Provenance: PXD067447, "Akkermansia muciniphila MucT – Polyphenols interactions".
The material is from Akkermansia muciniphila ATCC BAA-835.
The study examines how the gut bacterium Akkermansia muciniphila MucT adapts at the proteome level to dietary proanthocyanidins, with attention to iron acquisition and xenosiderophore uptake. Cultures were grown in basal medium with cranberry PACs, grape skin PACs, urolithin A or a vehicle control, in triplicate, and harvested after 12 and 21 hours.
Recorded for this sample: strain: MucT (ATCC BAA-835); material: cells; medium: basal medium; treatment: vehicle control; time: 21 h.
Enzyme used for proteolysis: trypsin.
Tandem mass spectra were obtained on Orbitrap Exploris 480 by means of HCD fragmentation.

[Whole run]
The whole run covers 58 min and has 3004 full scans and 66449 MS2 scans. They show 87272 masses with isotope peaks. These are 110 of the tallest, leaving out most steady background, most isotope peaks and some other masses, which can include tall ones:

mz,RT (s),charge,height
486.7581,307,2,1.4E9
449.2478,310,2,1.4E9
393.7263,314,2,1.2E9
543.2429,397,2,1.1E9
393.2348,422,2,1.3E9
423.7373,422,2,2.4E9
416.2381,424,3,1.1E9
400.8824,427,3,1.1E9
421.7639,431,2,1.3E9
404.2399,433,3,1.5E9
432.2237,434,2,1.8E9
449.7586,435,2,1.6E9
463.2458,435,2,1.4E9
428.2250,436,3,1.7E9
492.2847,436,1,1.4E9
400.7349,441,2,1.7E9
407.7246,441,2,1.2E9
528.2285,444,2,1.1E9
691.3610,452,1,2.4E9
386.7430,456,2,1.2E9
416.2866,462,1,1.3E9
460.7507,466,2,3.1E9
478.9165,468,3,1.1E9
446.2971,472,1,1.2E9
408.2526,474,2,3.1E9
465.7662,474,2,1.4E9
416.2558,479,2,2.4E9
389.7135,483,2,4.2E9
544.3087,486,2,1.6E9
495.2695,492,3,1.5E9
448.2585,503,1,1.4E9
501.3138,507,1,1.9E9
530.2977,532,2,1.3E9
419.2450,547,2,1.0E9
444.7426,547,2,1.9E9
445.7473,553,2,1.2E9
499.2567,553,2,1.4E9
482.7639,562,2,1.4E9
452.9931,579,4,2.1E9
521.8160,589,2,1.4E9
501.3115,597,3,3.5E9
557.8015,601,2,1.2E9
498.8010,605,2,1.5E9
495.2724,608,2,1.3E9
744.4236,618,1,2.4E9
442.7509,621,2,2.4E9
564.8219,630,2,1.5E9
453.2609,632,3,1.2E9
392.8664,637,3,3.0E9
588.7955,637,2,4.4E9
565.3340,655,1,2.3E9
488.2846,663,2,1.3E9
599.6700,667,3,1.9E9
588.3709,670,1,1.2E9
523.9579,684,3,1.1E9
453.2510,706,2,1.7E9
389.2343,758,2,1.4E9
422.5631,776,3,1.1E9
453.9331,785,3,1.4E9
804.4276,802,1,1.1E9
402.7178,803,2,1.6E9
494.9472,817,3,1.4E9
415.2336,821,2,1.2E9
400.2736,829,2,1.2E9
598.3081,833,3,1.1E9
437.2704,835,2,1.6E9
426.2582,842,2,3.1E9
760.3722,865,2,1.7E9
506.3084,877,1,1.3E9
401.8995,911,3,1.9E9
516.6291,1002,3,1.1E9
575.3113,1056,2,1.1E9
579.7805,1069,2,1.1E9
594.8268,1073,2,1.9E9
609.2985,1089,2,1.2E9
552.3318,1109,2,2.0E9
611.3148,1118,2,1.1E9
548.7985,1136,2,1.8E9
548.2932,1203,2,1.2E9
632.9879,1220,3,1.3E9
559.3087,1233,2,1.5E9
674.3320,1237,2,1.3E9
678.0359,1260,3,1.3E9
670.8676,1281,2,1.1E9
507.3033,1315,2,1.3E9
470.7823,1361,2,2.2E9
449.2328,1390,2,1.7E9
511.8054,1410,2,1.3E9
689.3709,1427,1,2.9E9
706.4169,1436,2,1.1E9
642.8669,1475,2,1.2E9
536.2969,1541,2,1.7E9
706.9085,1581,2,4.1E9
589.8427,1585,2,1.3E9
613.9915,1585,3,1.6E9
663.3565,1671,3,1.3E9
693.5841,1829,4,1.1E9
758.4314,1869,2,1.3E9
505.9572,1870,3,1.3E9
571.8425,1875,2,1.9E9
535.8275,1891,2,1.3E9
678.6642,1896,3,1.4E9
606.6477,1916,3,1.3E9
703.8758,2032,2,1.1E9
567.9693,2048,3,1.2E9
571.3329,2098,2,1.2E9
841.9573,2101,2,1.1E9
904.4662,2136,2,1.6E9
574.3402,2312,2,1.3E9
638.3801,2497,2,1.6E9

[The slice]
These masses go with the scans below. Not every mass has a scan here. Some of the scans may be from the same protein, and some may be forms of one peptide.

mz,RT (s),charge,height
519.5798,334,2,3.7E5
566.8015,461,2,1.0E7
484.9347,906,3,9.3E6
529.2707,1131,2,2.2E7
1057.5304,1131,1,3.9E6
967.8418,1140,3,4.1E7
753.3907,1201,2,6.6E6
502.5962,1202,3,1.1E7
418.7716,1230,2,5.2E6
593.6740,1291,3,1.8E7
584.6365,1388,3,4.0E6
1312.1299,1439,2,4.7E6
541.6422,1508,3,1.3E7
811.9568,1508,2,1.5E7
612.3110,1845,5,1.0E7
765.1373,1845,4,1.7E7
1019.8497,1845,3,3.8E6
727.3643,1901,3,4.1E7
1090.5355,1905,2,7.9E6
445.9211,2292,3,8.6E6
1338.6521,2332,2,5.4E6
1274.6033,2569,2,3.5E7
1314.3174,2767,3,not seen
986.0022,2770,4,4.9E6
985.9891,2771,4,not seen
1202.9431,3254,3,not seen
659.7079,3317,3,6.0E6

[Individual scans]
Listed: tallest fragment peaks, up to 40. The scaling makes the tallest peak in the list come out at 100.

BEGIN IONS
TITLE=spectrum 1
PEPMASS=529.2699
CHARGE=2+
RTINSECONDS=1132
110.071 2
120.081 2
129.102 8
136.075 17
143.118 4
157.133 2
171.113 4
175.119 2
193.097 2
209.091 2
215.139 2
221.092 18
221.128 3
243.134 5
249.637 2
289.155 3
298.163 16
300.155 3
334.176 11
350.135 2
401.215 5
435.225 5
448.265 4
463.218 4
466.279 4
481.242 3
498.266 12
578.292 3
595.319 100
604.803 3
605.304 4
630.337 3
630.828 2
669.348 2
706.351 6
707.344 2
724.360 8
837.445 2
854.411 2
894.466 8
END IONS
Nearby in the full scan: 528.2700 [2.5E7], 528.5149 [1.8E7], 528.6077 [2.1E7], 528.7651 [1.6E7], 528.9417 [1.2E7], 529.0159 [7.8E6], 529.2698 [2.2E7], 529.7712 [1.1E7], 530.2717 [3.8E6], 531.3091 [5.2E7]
Candidates, best first:
1) YGLEPPPRE: 0.99
Assigned peaks: 401.215 (y3), 498.266 (y4), 249.637 (y4^2), 595.319 (y5), 298.163 (y5^2), 724.360 (y6), 837.445 (y7), 894.466 (y8), 221.092 (b2), 334.176 (b3), 463.218 (b4), 481.242 (y4-NH3), 578.292 (y5-NH3), 289.155 (y5-H2O^2), 706.351 (y6-H2O), 193.097 (a2), 435.225 (a4), 143.118 (int(GL-CO)), 171.113 (int(GL)), 215.139 (int(LE-CO)), 243.134 (int(LE)), 300.155 (int(GLE)), 448.265 (int(PPPR)), 136.075 (imm(Y))

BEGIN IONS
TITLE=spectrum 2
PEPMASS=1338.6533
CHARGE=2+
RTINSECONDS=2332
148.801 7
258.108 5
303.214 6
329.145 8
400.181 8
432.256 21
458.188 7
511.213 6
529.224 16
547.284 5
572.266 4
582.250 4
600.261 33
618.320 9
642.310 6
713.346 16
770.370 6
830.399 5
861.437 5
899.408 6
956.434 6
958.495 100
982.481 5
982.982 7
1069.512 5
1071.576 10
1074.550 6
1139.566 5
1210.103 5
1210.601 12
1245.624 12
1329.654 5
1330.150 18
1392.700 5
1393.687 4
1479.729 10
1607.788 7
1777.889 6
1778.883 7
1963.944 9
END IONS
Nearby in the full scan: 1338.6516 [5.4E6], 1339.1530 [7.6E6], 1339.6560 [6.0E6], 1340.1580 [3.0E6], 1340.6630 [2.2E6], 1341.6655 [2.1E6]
Candidates, best first:
1) GDVEQAAGEYLIRDHGKEEFERK: 0.60
Assigned peaks: 303.214 (y2), 432.256 (y3), 1074.550 (y18^2), 529.224 (b5), 600.261 (b6), 511.213 (b5-H2O), 582.250 (b6-H2O), 572.266 (a6), 1329.654 (precursor-H2O^2), 1330.150 (precursor-NH3^2), 258.108 (int(AGE)), 329.145 (int(EQA)), 400.181 (int(EQAA))

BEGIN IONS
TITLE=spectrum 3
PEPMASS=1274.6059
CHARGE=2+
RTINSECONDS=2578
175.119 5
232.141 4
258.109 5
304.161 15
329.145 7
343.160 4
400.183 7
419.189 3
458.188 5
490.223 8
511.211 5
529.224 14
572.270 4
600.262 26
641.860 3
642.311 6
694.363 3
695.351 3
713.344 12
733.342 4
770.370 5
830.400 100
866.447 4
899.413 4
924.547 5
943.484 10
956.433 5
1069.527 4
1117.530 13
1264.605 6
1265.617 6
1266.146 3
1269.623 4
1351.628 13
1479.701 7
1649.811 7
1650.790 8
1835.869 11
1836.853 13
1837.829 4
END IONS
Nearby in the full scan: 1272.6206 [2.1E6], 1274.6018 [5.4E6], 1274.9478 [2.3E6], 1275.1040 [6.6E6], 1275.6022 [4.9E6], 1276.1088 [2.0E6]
Candidates, best first:
1) GDVEQAAGEYLIRDHGKEEFER: 0.60
Assigned peaks: 175.119 (y1), 304.161 (y2), 529.224 (b5), 600.262 (b6), 511.211 (b5-H2O), 572.270 (a6), 1265.617 (precursor-H2O^2)

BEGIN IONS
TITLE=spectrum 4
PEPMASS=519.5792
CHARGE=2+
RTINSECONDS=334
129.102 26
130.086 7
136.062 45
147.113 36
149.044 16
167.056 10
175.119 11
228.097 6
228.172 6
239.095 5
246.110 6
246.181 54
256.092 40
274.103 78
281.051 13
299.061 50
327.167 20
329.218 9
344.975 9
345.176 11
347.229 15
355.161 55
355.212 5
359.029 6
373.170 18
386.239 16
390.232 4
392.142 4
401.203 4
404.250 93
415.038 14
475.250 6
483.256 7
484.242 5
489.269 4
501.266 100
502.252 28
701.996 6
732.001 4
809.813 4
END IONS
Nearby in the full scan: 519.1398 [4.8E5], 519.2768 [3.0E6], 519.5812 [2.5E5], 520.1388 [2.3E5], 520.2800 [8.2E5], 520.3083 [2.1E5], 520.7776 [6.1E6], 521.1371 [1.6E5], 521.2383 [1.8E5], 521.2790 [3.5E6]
Candidates, best first: no peptide assigned

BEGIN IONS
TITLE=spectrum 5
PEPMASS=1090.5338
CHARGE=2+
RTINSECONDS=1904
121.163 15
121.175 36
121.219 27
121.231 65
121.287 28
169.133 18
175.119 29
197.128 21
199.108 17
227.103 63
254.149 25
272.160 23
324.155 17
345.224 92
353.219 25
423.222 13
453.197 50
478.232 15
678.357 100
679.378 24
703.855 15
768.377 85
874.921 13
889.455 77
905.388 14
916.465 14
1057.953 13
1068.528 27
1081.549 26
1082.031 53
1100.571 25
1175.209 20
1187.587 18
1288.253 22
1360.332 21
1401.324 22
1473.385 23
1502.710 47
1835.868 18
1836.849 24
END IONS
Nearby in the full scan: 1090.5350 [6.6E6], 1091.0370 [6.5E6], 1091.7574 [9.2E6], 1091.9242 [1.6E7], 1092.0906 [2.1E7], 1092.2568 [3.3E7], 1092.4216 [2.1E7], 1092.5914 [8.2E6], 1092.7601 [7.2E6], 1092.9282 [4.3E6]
Candidates, best first:
1) IAFTPDEEIGRGTDAFDVAR: 0.90
Assigned peaks: 175.119 (y1), 345.224 (y3), 678.357 (y6), 703.855 (y13^2), 768.377 (y14^2), 1502.710 (b14)

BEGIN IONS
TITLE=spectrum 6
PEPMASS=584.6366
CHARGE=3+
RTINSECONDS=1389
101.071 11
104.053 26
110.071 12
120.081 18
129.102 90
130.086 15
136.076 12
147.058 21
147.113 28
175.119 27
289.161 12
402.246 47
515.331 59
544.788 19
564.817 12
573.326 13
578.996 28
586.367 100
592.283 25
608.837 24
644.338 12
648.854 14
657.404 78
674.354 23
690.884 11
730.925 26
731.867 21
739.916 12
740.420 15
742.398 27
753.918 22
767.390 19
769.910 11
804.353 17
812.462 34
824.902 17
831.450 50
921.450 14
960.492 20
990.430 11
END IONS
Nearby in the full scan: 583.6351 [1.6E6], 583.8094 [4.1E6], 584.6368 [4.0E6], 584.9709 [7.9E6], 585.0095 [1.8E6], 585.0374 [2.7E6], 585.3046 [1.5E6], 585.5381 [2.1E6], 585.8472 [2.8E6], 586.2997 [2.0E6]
Candidates, best first:
1) KKEFMQEC[Propionamide]AALLNR: 0.90
Assigned peaks: 175.119 (y1), 289.161 (y2), 402.246 (y3), 515.331 (y4), 586.367 (y5), 657.404 (y6), 831.450 (y7), 960.492 (y8), 129.102 (b2^2), 921.450 (b7), 101.071 (imm(Q)), 104.053 (imm(M)), 120.081 (imm(F))

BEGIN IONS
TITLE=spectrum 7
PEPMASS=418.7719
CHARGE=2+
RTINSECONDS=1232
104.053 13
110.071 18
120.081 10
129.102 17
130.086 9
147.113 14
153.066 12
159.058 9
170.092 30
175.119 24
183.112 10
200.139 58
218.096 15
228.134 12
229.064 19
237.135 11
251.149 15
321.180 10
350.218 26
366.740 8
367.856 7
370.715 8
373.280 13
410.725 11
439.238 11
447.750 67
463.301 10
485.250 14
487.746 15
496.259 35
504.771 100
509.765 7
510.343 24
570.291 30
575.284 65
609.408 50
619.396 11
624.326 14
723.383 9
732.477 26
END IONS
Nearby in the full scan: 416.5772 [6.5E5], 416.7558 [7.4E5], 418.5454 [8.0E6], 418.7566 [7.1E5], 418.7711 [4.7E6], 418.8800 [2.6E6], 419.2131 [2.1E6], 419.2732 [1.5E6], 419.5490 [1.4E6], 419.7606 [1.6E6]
Candidates, best first:
1) NLVHLLK: 0.99
Assigned peaks: 147.113 (y1), 373.280 (y3), 510.343 (y4), 609.408 (y5), 228.134 (b2), 129.102 (y1-H2O), 130.086 (y1-NH3), 200.139 (a2), 350.218 (int(LVH)), 463.301 (int(LVHL)), 110.071 (imm(H))

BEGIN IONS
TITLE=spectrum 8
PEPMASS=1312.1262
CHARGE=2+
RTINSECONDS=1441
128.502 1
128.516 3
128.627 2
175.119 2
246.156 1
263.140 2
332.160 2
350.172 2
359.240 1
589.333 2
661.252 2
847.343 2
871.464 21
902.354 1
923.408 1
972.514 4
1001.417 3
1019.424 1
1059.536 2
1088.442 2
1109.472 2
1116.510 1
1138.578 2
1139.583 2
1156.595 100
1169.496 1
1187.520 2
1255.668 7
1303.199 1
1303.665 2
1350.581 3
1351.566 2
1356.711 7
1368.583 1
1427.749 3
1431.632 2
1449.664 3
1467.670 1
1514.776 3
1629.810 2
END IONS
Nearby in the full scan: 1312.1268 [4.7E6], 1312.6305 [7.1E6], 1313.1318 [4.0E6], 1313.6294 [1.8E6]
Candidates, best first:
1) YVSVGSQSDADSATVPSTPGQTELAR: 0.99
Assigned peaks: 175.119 (y1), 246.156 (y2), 359.240 (y3), 589.333 (y5), 871.464 (y8), 972.514 (y9), 1059.536 (y10), 1156.595 (y11), 1255.668 (y12), 1356.711 (y13), 1427.749 (y14), 1514.776 (y15), 1629.810 (y16), 263.140 (b2), 350.172 (b3), 923.408 (b9), 1109.472 (b11), 1368.583 (b14), 1467.670 (b15), 1138.578 (y11-H2O), 1139.583 (y11-NH3), 332.160 (b3-H2O), 1350.581 (b14-H2O), 1351.566 (b14-NH3), 1449.664 (b15-H2O)

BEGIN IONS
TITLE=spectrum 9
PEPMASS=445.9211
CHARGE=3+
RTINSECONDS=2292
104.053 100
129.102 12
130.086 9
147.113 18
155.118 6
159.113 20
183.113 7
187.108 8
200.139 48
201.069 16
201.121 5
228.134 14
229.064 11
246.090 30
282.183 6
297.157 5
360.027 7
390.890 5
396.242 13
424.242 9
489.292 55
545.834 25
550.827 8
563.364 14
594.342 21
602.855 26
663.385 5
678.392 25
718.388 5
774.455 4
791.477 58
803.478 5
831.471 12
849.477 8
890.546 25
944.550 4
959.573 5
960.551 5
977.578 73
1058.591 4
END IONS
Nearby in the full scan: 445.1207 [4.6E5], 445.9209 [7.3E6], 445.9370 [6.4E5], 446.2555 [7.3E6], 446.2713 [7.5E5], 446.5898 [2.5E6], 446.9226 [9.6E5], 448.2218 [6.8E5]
Candidates, best first:
1) MNISVLDRFLK: 0.99
Assigned peaks: 147.113 (y1), 563.364 (y4), 282.183 (y4^2), 678.392 (y5), 791.477 (y6), 396.242 (y6^2), 890.546 (y7), 977.578 (y8), 489.292 (y8^2), 545.834 (y9^2), 602.855 (y10^2), 246.090 (b2), 129.102 (y1-H2O), 130.086 (y1-NH3), 774.455 (y6-NH3), 959.573 (y8-H2O), 960.551 (y8-NH3), 594.342 (y10-NH3^2), 229.064 (b2-NH3), 159.113 (int(SV-CO)), 187.108 (int(SV)), 200.139 (int(NI-CO)), 228.134 (int(NI)), 104.053 (imm(M))

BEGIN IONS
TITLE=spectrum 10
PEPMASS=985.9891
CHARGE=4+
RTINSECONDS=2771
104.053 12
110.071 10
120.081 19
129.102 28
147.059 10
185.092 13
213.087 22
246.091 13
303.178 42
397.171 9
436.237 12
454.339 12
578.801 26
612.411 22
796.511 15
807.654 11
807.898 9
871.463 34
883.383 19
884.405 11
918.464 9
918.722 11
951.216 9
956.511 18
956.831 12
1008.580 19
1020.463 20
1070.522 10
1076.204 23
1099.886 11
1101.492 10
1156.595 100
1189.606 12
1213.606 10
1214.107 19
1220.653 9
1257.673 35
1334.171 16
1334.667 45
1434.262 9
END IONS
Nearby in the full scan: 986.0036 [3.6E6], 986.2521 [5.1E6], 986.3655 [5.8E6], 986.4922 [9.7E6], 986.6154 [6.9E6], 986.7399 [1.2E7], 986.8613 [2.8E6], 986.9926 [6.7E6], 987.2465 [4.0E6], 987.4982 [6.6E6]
Candidates, best first:
1) MNISVLDRFLKYVSVGSQSDADSATVPSTPGQTELAR as its M+1 isotope: 0.25
2) MNISVLDRFLKYVSVGSQ[Deamidated]SDADSATVPSTPGQTELAR: 0.15
Assigned peaks (best match): 871.463 (y8), 436.237 (y8^2), 1156.595 (y11), 578.801 (y11^2), 246.091 (b2), 1213.606 (b22^2), 104.053 (imm(M)), 120.081 (imm(F)), 1214.107 (b22^2 iso1)

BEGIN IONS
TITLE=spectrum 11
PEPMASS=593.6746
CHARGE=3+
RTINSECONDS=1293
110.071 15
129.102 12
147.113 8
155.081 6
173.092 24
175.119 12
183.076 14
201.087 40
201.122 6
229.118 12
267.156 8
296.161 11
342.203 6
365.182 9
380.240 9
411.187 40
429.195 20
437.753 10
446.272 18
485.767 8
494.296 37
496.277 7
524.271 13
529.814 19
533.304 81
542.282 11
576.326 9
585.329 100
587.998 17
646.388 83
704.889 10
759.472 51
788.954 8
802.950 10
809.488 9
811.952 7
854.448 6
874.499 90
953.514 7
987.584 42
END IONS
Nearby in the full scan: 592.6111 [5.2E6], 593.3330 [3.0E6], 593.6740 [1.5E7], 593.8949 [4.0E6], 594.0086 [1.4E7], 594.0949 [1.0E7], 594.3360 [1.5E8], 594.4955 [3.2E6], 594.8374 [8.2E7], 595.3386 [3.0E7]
Candidates, best first:
1) RAMEAVGVRPEIVPVR: 0.90
Assigned peaks: 175.119 (y1), 809.488 (y7), 811.952 (y15^2), 485.767 (b9^2), 704.889 (b13^2), 802.950 (b15^2), 587.998 (precursor-NH3^3)
Another precursor seems to contribute: EALDLLSGNKK (2+), giving 147.113 (y1), 201.087 (b2), 429.195 (b4), 446.272 (y4), 533.304 (y5), 542.282 (b5), 646.388 (y6), 759.472 (y7), 874.499 (y8), 987.584 (y9)

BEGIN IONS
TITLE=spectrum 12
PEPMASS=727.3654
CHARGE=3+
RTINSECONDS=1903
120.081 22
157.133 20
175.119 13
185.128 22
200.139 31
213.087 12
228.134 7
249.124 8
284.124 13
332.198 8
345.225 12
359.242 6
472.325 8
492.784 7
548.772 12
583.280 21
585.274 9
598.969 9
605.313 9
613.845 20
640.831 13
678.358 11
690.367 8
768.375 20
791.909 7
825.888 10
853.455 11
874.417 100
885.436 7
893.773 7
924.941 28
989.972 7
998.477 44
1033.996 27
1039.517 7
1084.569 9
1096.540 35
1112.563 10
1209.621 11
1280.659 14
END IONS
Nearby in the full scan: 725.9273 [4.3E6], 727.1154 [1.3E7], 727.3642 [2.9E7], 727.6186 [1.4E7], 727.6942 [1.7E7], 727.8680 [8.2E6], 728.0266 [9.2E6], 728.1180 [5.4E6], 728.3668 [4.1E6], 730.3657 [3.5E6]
The same neutral mass as scan 5, in a different charge state and at about the same time. Shared peaks include that scan's y1, y3, y6 and y14^2.
Candidates, best first:
1) IAFTPDEEIGRGTDAFDVAR: 0.90
Assigned peaks: 175.119 (y1), 345.225 (y3), 678.358 (y6), 768.375 (y14^2), 825.888 (y15^2), 874.417 (y16^2), 924.941 (y17^2), 998.477 (y18^2), 1033.996 (y19^2), 185.128 (b2), 332.198 (b3), 989.972 (y18-NH3^2), 157.133 (a2), 213.087 (int(PD)), 249.124 (int(FT)), 120.081 (imm(F))
Another precursor seems to contribute: NLQGIRNMGGAPDAMVAIGADHEDIAIR (4+), giving 228.134 (b2), 359.242 (y3), 472.325 (y4), 853.455 (y7), 1039.517 (y9), 1096.540 (y10), 1112.563 (b11), 1209.621 (b12), 1280.659 (y12)

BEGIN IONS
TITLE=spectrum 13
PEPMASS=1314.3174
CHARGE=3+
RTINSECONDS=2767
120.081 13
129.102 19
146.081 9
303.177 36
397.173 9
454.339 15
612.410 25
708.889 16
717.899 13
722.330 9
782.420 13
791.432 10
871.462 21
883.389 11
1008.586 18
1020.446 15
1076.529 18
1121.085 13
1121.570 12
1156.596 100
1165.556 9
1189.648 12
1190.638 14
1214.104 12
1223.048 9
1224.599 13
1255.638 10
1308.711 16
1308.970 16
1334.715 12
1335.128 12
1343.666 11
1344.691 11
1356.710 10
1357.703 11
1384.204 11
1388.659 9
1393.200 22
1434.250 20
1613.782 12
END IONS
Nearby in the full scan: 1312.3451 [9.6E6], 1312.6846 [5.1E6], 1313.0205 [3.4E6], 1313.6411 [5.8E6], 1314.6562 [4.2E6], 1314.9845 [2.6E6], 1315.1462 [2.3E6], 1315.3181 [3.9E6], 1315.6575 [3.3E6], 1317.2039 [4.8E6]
Candidates, best first:
1) MN[Deamidated]ISVLDRFLKYVSVGSQSDADSATVPSTPGQTELAR: 0.30
2) MNISVLDRFLKYVSVGSQ[Deamidated]SDADSATVPSTPGQTELAR: 0.20
Assigned peaks (best match): 871.462 (y8), 1156.596 (y11), 1356.710 (y13), 1190.638 (b10), 1121.085 (b20^2), 1214.104 (b22^2), 1343.666 (b25^2), 1393.200 (b26^2), 782.420 (b13-NH3^2), 1335.128 (b25-NH3^2), 1384.204 (b26-H2O^2), 120.081 (imm(F)), 1357.703 (y13 iso1)

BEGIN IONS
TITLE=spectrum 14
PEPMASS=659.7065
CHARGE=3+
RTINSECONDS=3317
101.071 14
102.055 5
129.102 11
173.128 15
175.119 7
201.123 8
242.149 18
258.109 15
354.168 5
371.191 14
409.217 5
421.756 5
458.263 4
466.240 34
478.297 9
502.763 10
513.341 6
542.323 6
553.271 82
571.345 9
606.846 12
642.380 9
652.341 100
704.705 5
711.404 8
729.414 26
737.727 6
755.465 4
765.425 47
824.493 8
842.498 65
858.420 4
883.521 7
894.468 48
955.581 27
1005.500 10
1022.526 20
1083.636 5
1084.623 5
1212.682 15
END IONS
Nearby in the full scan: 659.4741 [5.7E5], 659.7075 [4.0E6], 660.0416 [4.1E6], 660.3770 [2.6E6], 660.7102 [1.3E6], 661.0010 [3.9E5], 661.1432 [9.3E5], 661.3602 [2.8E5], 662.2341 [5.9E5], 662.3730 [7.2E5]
Candidates, best first:
1) SLEKISAILQEIVSGYAR: 0.99
Assigned peaks: 175.119 (y1), 409.217 (y3), 466.240 (y4), 553.271 (y5), 652.341 (y6), 765.425 (y7), 894.468 (y8), 1022.526 (y9), 201.123 (b2), 458.263 (b4), 571.345 (b5), 729.414 (b7), 842.498 (b8), 421.756 (b8^2), 955.581 (b9), 478.297 (b9^2), 1083.636 (b10), 542.323 (b10^2), 1212.682 (b11), 606.846 (b11^2), 1005.500 (y9-NH3), 502.763 (y9-H2O^2), 711.404 (b7-H2O), 824.493 (b8-H2O), 173.128 (a2), 242.149 (int(LQ)), 258.109 (int(QE)), 371.191 (int(LQE)), 101.071 (imm(Q)), 102.055 (imm(E))

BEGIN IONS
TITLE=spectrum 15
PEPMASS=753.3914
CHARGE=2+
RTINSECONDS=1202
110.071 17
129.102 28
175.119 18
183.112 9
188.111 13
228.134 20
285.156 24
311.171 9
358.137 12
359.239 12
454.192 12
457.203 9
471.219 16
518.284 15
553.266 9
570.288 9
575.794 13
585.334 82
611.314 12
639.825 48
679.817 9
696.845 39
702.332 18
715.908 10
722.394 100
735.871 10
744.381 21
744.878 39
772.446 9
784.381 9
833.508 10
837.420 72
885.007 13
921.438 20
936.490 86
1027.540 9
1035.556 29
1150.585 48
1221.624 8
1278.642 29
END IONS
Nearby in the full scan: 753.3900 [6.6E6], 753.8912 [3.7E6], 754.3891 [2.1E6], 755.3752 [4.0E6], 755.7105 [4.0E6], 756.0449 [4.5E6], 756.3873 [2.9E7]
Candidates, best first:
1) LNGADVVDHPELAR: 0.99
Assigned peaks: 175.119 (y1), 359.239 (y3), 585.334 (y5), 722.394 (y6), 837.420 (y7), 936.490 (y8), 1035.556 (y9), 518.284 (y9^2), 1150.585 (y10), 575.794 (y10^2), 1221.624 (y11), 611.314 (y11^2), 1278.642 (y12), 639.825 (y12^2), 696.845 (y13^2), 228.134 (b2), 285.156 (b3), 471.219 (b5), 570.288 (b6), 784.381 (b8), 921.438 (b9), 454.192 (b5-NH3), 553.266 (b6-NH3), 744.381 (precursor-H2O^2), 744.878 (precursor-NH3^2), 358.137 (int(NGAD)), 110.071 (imm(H))

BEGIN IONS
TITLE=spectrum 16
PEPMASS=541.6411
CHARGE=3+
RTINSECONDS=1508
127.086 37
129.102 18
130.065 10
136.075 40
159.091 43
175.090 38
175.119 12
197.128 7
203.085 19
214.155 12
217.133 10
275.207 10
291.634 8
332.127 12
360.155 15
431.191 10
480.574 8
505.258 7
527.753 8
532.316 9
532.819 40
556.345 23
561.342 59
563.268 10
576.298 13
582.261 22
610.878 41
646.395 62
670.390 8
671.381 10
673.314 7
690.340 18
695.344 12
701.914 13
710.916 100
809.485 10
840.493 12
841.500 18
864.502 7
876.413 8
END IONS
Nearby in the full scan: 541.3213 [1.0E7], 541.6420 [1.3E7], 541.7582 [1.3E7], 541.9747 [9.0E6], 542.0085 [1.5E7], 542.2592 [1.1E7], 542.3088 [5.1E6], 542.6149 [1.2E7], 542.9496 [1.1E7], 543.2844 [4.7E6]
Candidates, best first:
1) AMEAVGVRPEIVPVR: 0.90
Assigned peaks: 175.119 (y1), 809.485 (y7), 561.342 (y10^2), 610.878 (y11^2), 646.395 (y12^2), 710.916 (y13^2), 203.085 (b2), 332.127 (b3), 701.914 (y13-H2O^2), 175.090 (a2), 197.128 (int(VP))
Another precursor seems to contribute: NKDSHIPFDAYWNADDKK (4+), giving 275.207 (y2), 505.258 (y4), 576.298 (y5), 582.261 (b5), 690.340 (y6), 695.344 (b6)

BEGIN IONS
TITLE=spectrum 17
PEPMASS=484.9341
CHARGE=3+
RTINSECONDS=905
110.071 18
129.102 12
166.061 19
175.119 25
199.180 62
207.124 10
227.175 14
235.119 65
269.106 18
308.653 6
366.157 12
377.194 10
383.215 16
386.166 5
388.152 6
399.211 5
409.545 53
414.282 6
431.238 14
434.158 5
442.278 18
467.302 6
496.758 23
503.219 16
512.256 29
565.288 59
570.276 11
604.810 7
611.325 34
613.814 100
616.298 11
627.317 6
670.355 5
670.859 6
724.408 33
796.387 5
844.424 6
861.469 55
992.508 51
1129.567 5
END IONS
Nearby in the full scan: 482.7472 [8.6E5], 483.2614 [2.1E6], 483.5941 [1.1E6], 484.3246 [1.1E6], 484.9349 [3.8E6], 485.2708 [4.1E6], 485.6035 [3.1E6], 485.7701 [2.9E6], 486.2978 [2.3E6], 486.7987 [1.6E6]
Candidates, best first:
1) ILPHMHLVEHAR: 0.99
Assigned peaks: 175.119 (y1), 383.215 (y3), 512.256 (y4), 611.325 (y5), 724.408 (y6), 861.469 (y7), 431.238 (y7^2), 992.508 (y8), 496.758 (y8^2), 1129.567 (y9), 565.288 (y9^2), 377.194 (y9^3), 613.814 (y10^2), 409.545 (y10^3), 670.355 (y11^2), 227.175 (b2), 604.810 (y10-H2O^2), 199.180 (a2), 207.124 (int(PH-CO)), 235.119 (int(PH)), 269.106 (int(HM)), 366.157 (int(PHM)), 503.219 (int(PHMH)), 616.298 (int(PHMHL)), 110.071 (imm(H)), 670.859 (y11^2 iso1)

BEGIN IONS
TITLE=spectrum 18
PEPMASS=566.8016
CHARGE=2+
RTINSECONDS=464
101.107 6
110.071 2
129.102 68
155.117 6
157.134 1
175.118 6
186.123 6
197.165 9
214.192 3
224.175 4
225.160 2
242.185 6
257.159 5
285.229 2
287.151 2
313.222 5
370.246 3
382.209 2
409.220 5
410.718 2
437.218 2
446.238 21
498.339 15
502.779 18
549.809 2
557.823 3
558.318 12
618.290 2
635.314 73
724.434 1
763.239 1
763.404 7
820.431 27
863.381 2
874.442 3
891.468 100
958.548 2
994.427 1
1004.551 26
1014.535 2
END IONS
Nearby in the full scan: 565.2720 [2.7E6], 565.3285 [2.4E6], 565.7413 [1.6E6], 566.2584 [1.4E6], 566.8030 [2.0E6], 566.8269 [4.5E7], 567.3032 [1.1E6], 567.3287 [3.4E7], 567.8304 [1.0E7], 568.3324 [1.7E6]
Candidates, best first: unassigned
Several fragments fit a peptide of similar m/z: KIAGKPEYAR (2+), giving 175.118 (y1), 242.185 (b2), 313.222 (b3), 370.246 (b4), 409.220 (y3), 498.339 (b5), 635.314 (y5), 724.434 (b7), 763.404 (y6), 820.431 (y7), 891.468 (y8), 1004.551 (y9)

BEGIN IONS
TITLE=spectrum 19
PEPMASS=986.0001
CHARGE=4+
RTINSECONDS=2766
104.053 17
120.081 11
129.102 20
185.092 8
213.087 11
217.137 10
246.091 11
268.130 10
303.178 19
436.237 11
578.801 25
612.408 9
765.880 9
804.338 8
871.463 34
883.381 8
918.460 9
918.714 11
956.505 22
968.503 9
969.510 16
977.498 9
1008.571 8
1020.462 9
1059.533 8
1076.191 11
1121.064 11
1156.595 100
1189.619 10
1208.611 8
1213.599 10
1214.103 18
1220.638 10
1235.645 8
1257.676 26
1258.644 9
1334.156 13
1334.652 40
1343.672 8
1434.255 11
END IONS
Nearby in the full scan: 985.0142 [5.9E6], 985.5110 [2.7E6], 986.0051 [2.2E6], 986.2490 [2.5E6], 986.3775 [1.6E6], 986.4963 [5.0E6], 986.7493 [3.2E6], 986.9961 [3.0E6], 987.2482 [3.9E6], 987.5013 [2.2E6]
Candidates, best first:
1) MNISVLDRFLKYVSVGSQ[Deamidated]SDADSATVPSTPGQTELAR: 0.25
2) MNISVLDRFLKYVSVGSQSDADSATVPSTPGQTELAR as its M+1 isotope: 0.10
Assigned peaks (best match): 871.463 (y8), 436.237 (y8^2), 1059.533 (y10), 1156.595 (y11), 578.801 (y11^2), 246.091 (b2), 1121.064 (b20^2), 1214.103 (b22^2), 1343.672 (b25^2), 1334.652 (b25-H2O^2), 185.092 (int(PS)), 104.053 (imm(M)), 120.081 (imm(F))

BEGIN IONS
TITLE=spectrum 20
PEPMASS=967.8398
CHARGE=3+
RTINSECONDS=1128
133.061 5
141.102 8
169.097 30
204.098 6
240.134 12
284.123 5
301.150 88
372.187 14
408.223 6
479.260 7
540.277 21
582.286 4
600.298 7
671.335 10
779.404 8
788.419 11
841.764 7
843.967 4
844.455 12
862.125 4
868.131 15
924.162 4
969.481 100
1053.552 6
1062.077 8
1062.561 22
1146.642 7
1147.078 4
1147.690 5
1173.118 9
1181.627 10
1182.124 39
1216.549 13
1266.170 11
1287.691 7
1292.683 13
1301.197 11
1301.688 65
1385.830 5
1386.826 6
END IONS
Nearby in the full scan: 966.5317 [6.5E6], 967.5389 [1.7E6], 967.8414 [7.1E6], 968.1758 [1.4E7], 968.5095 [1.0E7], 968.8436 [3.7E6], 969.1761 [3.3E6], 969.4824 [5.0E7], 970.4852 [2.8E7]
Candidates, best first: unknown

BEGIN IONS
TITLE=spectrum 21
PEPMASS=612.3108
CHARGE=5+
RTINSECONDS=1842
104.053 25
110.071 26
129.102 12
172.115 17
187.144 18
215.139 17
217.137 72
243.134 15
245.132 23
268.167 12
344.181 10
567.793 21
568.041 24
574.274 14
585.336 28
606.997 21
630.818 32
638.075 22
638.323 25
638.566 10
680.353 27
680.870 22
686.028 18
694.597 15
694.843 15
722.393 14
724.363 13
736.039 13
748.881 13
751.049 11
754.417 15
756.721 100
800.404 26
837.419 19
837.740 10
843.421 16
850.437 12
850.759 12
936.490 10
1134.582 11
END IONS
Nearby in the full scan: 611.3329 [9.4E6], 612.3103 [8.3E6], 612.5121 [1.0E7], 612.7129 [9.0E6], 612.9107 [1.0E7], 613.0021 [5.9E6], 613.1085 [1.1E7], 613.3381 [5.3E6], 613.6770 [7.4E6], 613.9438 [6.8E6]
Relative to scan 15, this peptide measures about 1551.75 Da heavier. Shared peaks include scan 15's y5, y6, y7 and y8.
Candidates, best first:
1) MLATLEMPDSGHIRLNGADVVDHPELAR: 0.90
Assigned peaks: 585.336 (y5), 722.393 (y6), 837.419 (y7), 936.490 (y8), 686.028 (y19^3), 724.363 (y20^3), 1134.582 (y21^2), 756.721 (y21^3), 800.404 (y22^3), 843.421 (y23^3), 245.132 (b2), 630.818 (y12-H2O^2), 217.137 (a2), 187.144 (int(TL-CO)), 215.139 (int(TL)), 243.134 (int(LE)), 344.181 (int(TLE)), 104.053 (imm(M)), 110.071 (imm(H))

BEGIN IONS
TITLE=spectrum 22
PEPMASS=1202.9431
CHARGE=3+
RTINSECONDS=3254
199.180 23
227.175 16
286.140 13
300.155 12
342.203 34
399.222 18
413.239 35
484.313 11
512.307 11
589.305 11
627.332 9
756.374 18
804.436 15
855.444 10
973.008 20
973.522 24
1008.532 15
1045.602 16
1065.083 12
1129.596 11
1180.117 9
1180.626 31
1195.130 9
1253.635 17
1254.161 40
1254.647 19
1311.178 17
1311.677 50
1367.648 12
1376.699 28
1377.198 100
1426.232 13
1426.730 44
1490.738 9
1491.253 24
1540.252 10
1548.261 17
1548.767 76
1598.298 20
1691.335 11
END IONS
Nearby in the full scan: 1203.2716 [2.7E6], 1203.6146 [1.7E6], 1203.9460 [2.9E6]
Candidates, best first:
1) LLDAVDEVMDFTELAGLQNQMIDKLSKGQTQR: 0.99
Assigned peaks: 589.305 (y5), 804.436 (y7), 1045.602 (y9), 973.008 (y17^2), 1008.532 (y18^2), 1065.083 (y19^2), 1129.596 (y20^2), 1180.117 (y21^2), 1253.635 (y22^2), 1311.178 (y23^2), 1376.699 (y24^2), 1426.232 (y25^2), 1490.738 (y26^2), 1548.261 (y27^2), 227.175 (b2), 342.203 (b3), 413.239 (b4), 512.307 (b5), 627.332 (b6), 756.374 (b7), 855.444 (b8), 199.180 (a2), 484.313 (a5), 286.140 (int(DAV)), 300.155 (int(LDA)), 399.222 (int(LDAV)), 1311.677 (y23^2 iso1)

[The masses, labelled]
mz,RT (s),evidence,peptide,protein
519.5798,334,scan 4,unknown,-
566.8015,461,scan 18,unknown,-
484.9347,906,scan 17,ILPHMHLVEHAR,pepT
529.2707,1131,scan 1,YGLEPPPRE,pepT
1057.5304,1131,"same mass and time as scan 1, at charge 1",YGLEPPPRE,pepT
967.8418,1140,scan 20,unknown,-
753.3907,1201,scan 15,LNGADVVDHPELAR,ABC transporter related (B2URA8)
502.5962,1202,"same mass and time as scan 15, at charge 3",LNGADVVDHPELAR,ABC transporter related (B2URA8)
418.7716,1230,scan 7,NLVHLLK,ABC transporter related (B2URA8)
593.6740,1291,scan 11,RAMEAVGVRPEIVPVR,pepT
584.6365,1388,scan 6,KKEFMQEC[Propionamide]AALLNR,pepT
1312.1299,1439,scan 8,YVSVGSQSDADSATVPSTPGQTELAR,pepT
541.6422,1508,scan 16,AMEAVGVRPEIVPVR,pepT
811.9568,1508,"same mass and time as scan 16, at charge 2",AMEAVGVRPEIVPVR,pepT
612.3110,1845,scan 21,MLATLEMPDSGHIRLNGADVVDHPELAR,ABC transporter related (B2URA8)
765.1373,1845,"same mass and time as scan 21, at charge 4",MLATLEMPDSGHIRLNGADVVDHPELAR,ABC transporter related (B2URA8)
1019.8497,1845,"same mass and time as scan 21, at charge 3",MLATLEMPDSGHIRLNGADVVDHPELAR,ABC transporter related (B2URA8)
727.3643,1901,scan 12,IAFTPDEEIGRGTDAFDVAR,pepT
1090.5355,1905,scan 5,IAFTPDEEIGRGTDAFDVAR,pepT
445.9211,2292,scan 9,MNISVLDRFLK,pepT
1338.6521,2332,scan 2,GDVEQAAGEYLIRDHGKEEFERK (uncertain),"a variant or close relative of pepT, if the peptide is right"
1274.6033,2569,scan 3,GDVEQAAGEYLIRDHGKEEFER (uncertain),"a variant or close relative of pepT, if the peptide is right"
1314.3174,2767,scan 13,MN[Deamidated]ISVLDRFLKYVSVGSQSDADSATVPSTPGQTELAR (only a guess),"pepT, if the peptide is right"
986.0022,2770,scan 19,MNISVLDRFLKYVSVGSQ[Deamidated]SDADSATVPSTPGQTELAR (only a guess),"pepT, if the peptide is right"
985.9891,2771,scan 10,MNISVLDRFLKYVSVGSQSDADSATVPSTPGQTELAR as its M+1 isotope (only a guess),"pepT, if the peptide is right"
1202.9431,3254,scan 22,LLDAVDEVMDFTELAGLQNQMIDKLSKGQTQR,ABC transporter related (B2URA8)
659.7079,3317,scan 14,SLEKISAILQEIVSGYAR,pepT

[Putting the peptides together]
- Scans 1, 5, 6, 8, 9, 11, 12, 14, 16 and 17: 9 peptides of Peptidase T (pepT, B2UNN9). These scans cover residues 1-37, 170-189, 293-306, 328-355 and 391-417 of its 417 residues. Scans 2, 3, 10, 13 and 19 may belong here too.
- Scans 7, 15, 21 and 22: 4 peptides of ABC transporter related (Amuc_1168, B2URA8). These scans cover residues 51-78, 114-145 and 178-184 of its 335 residues.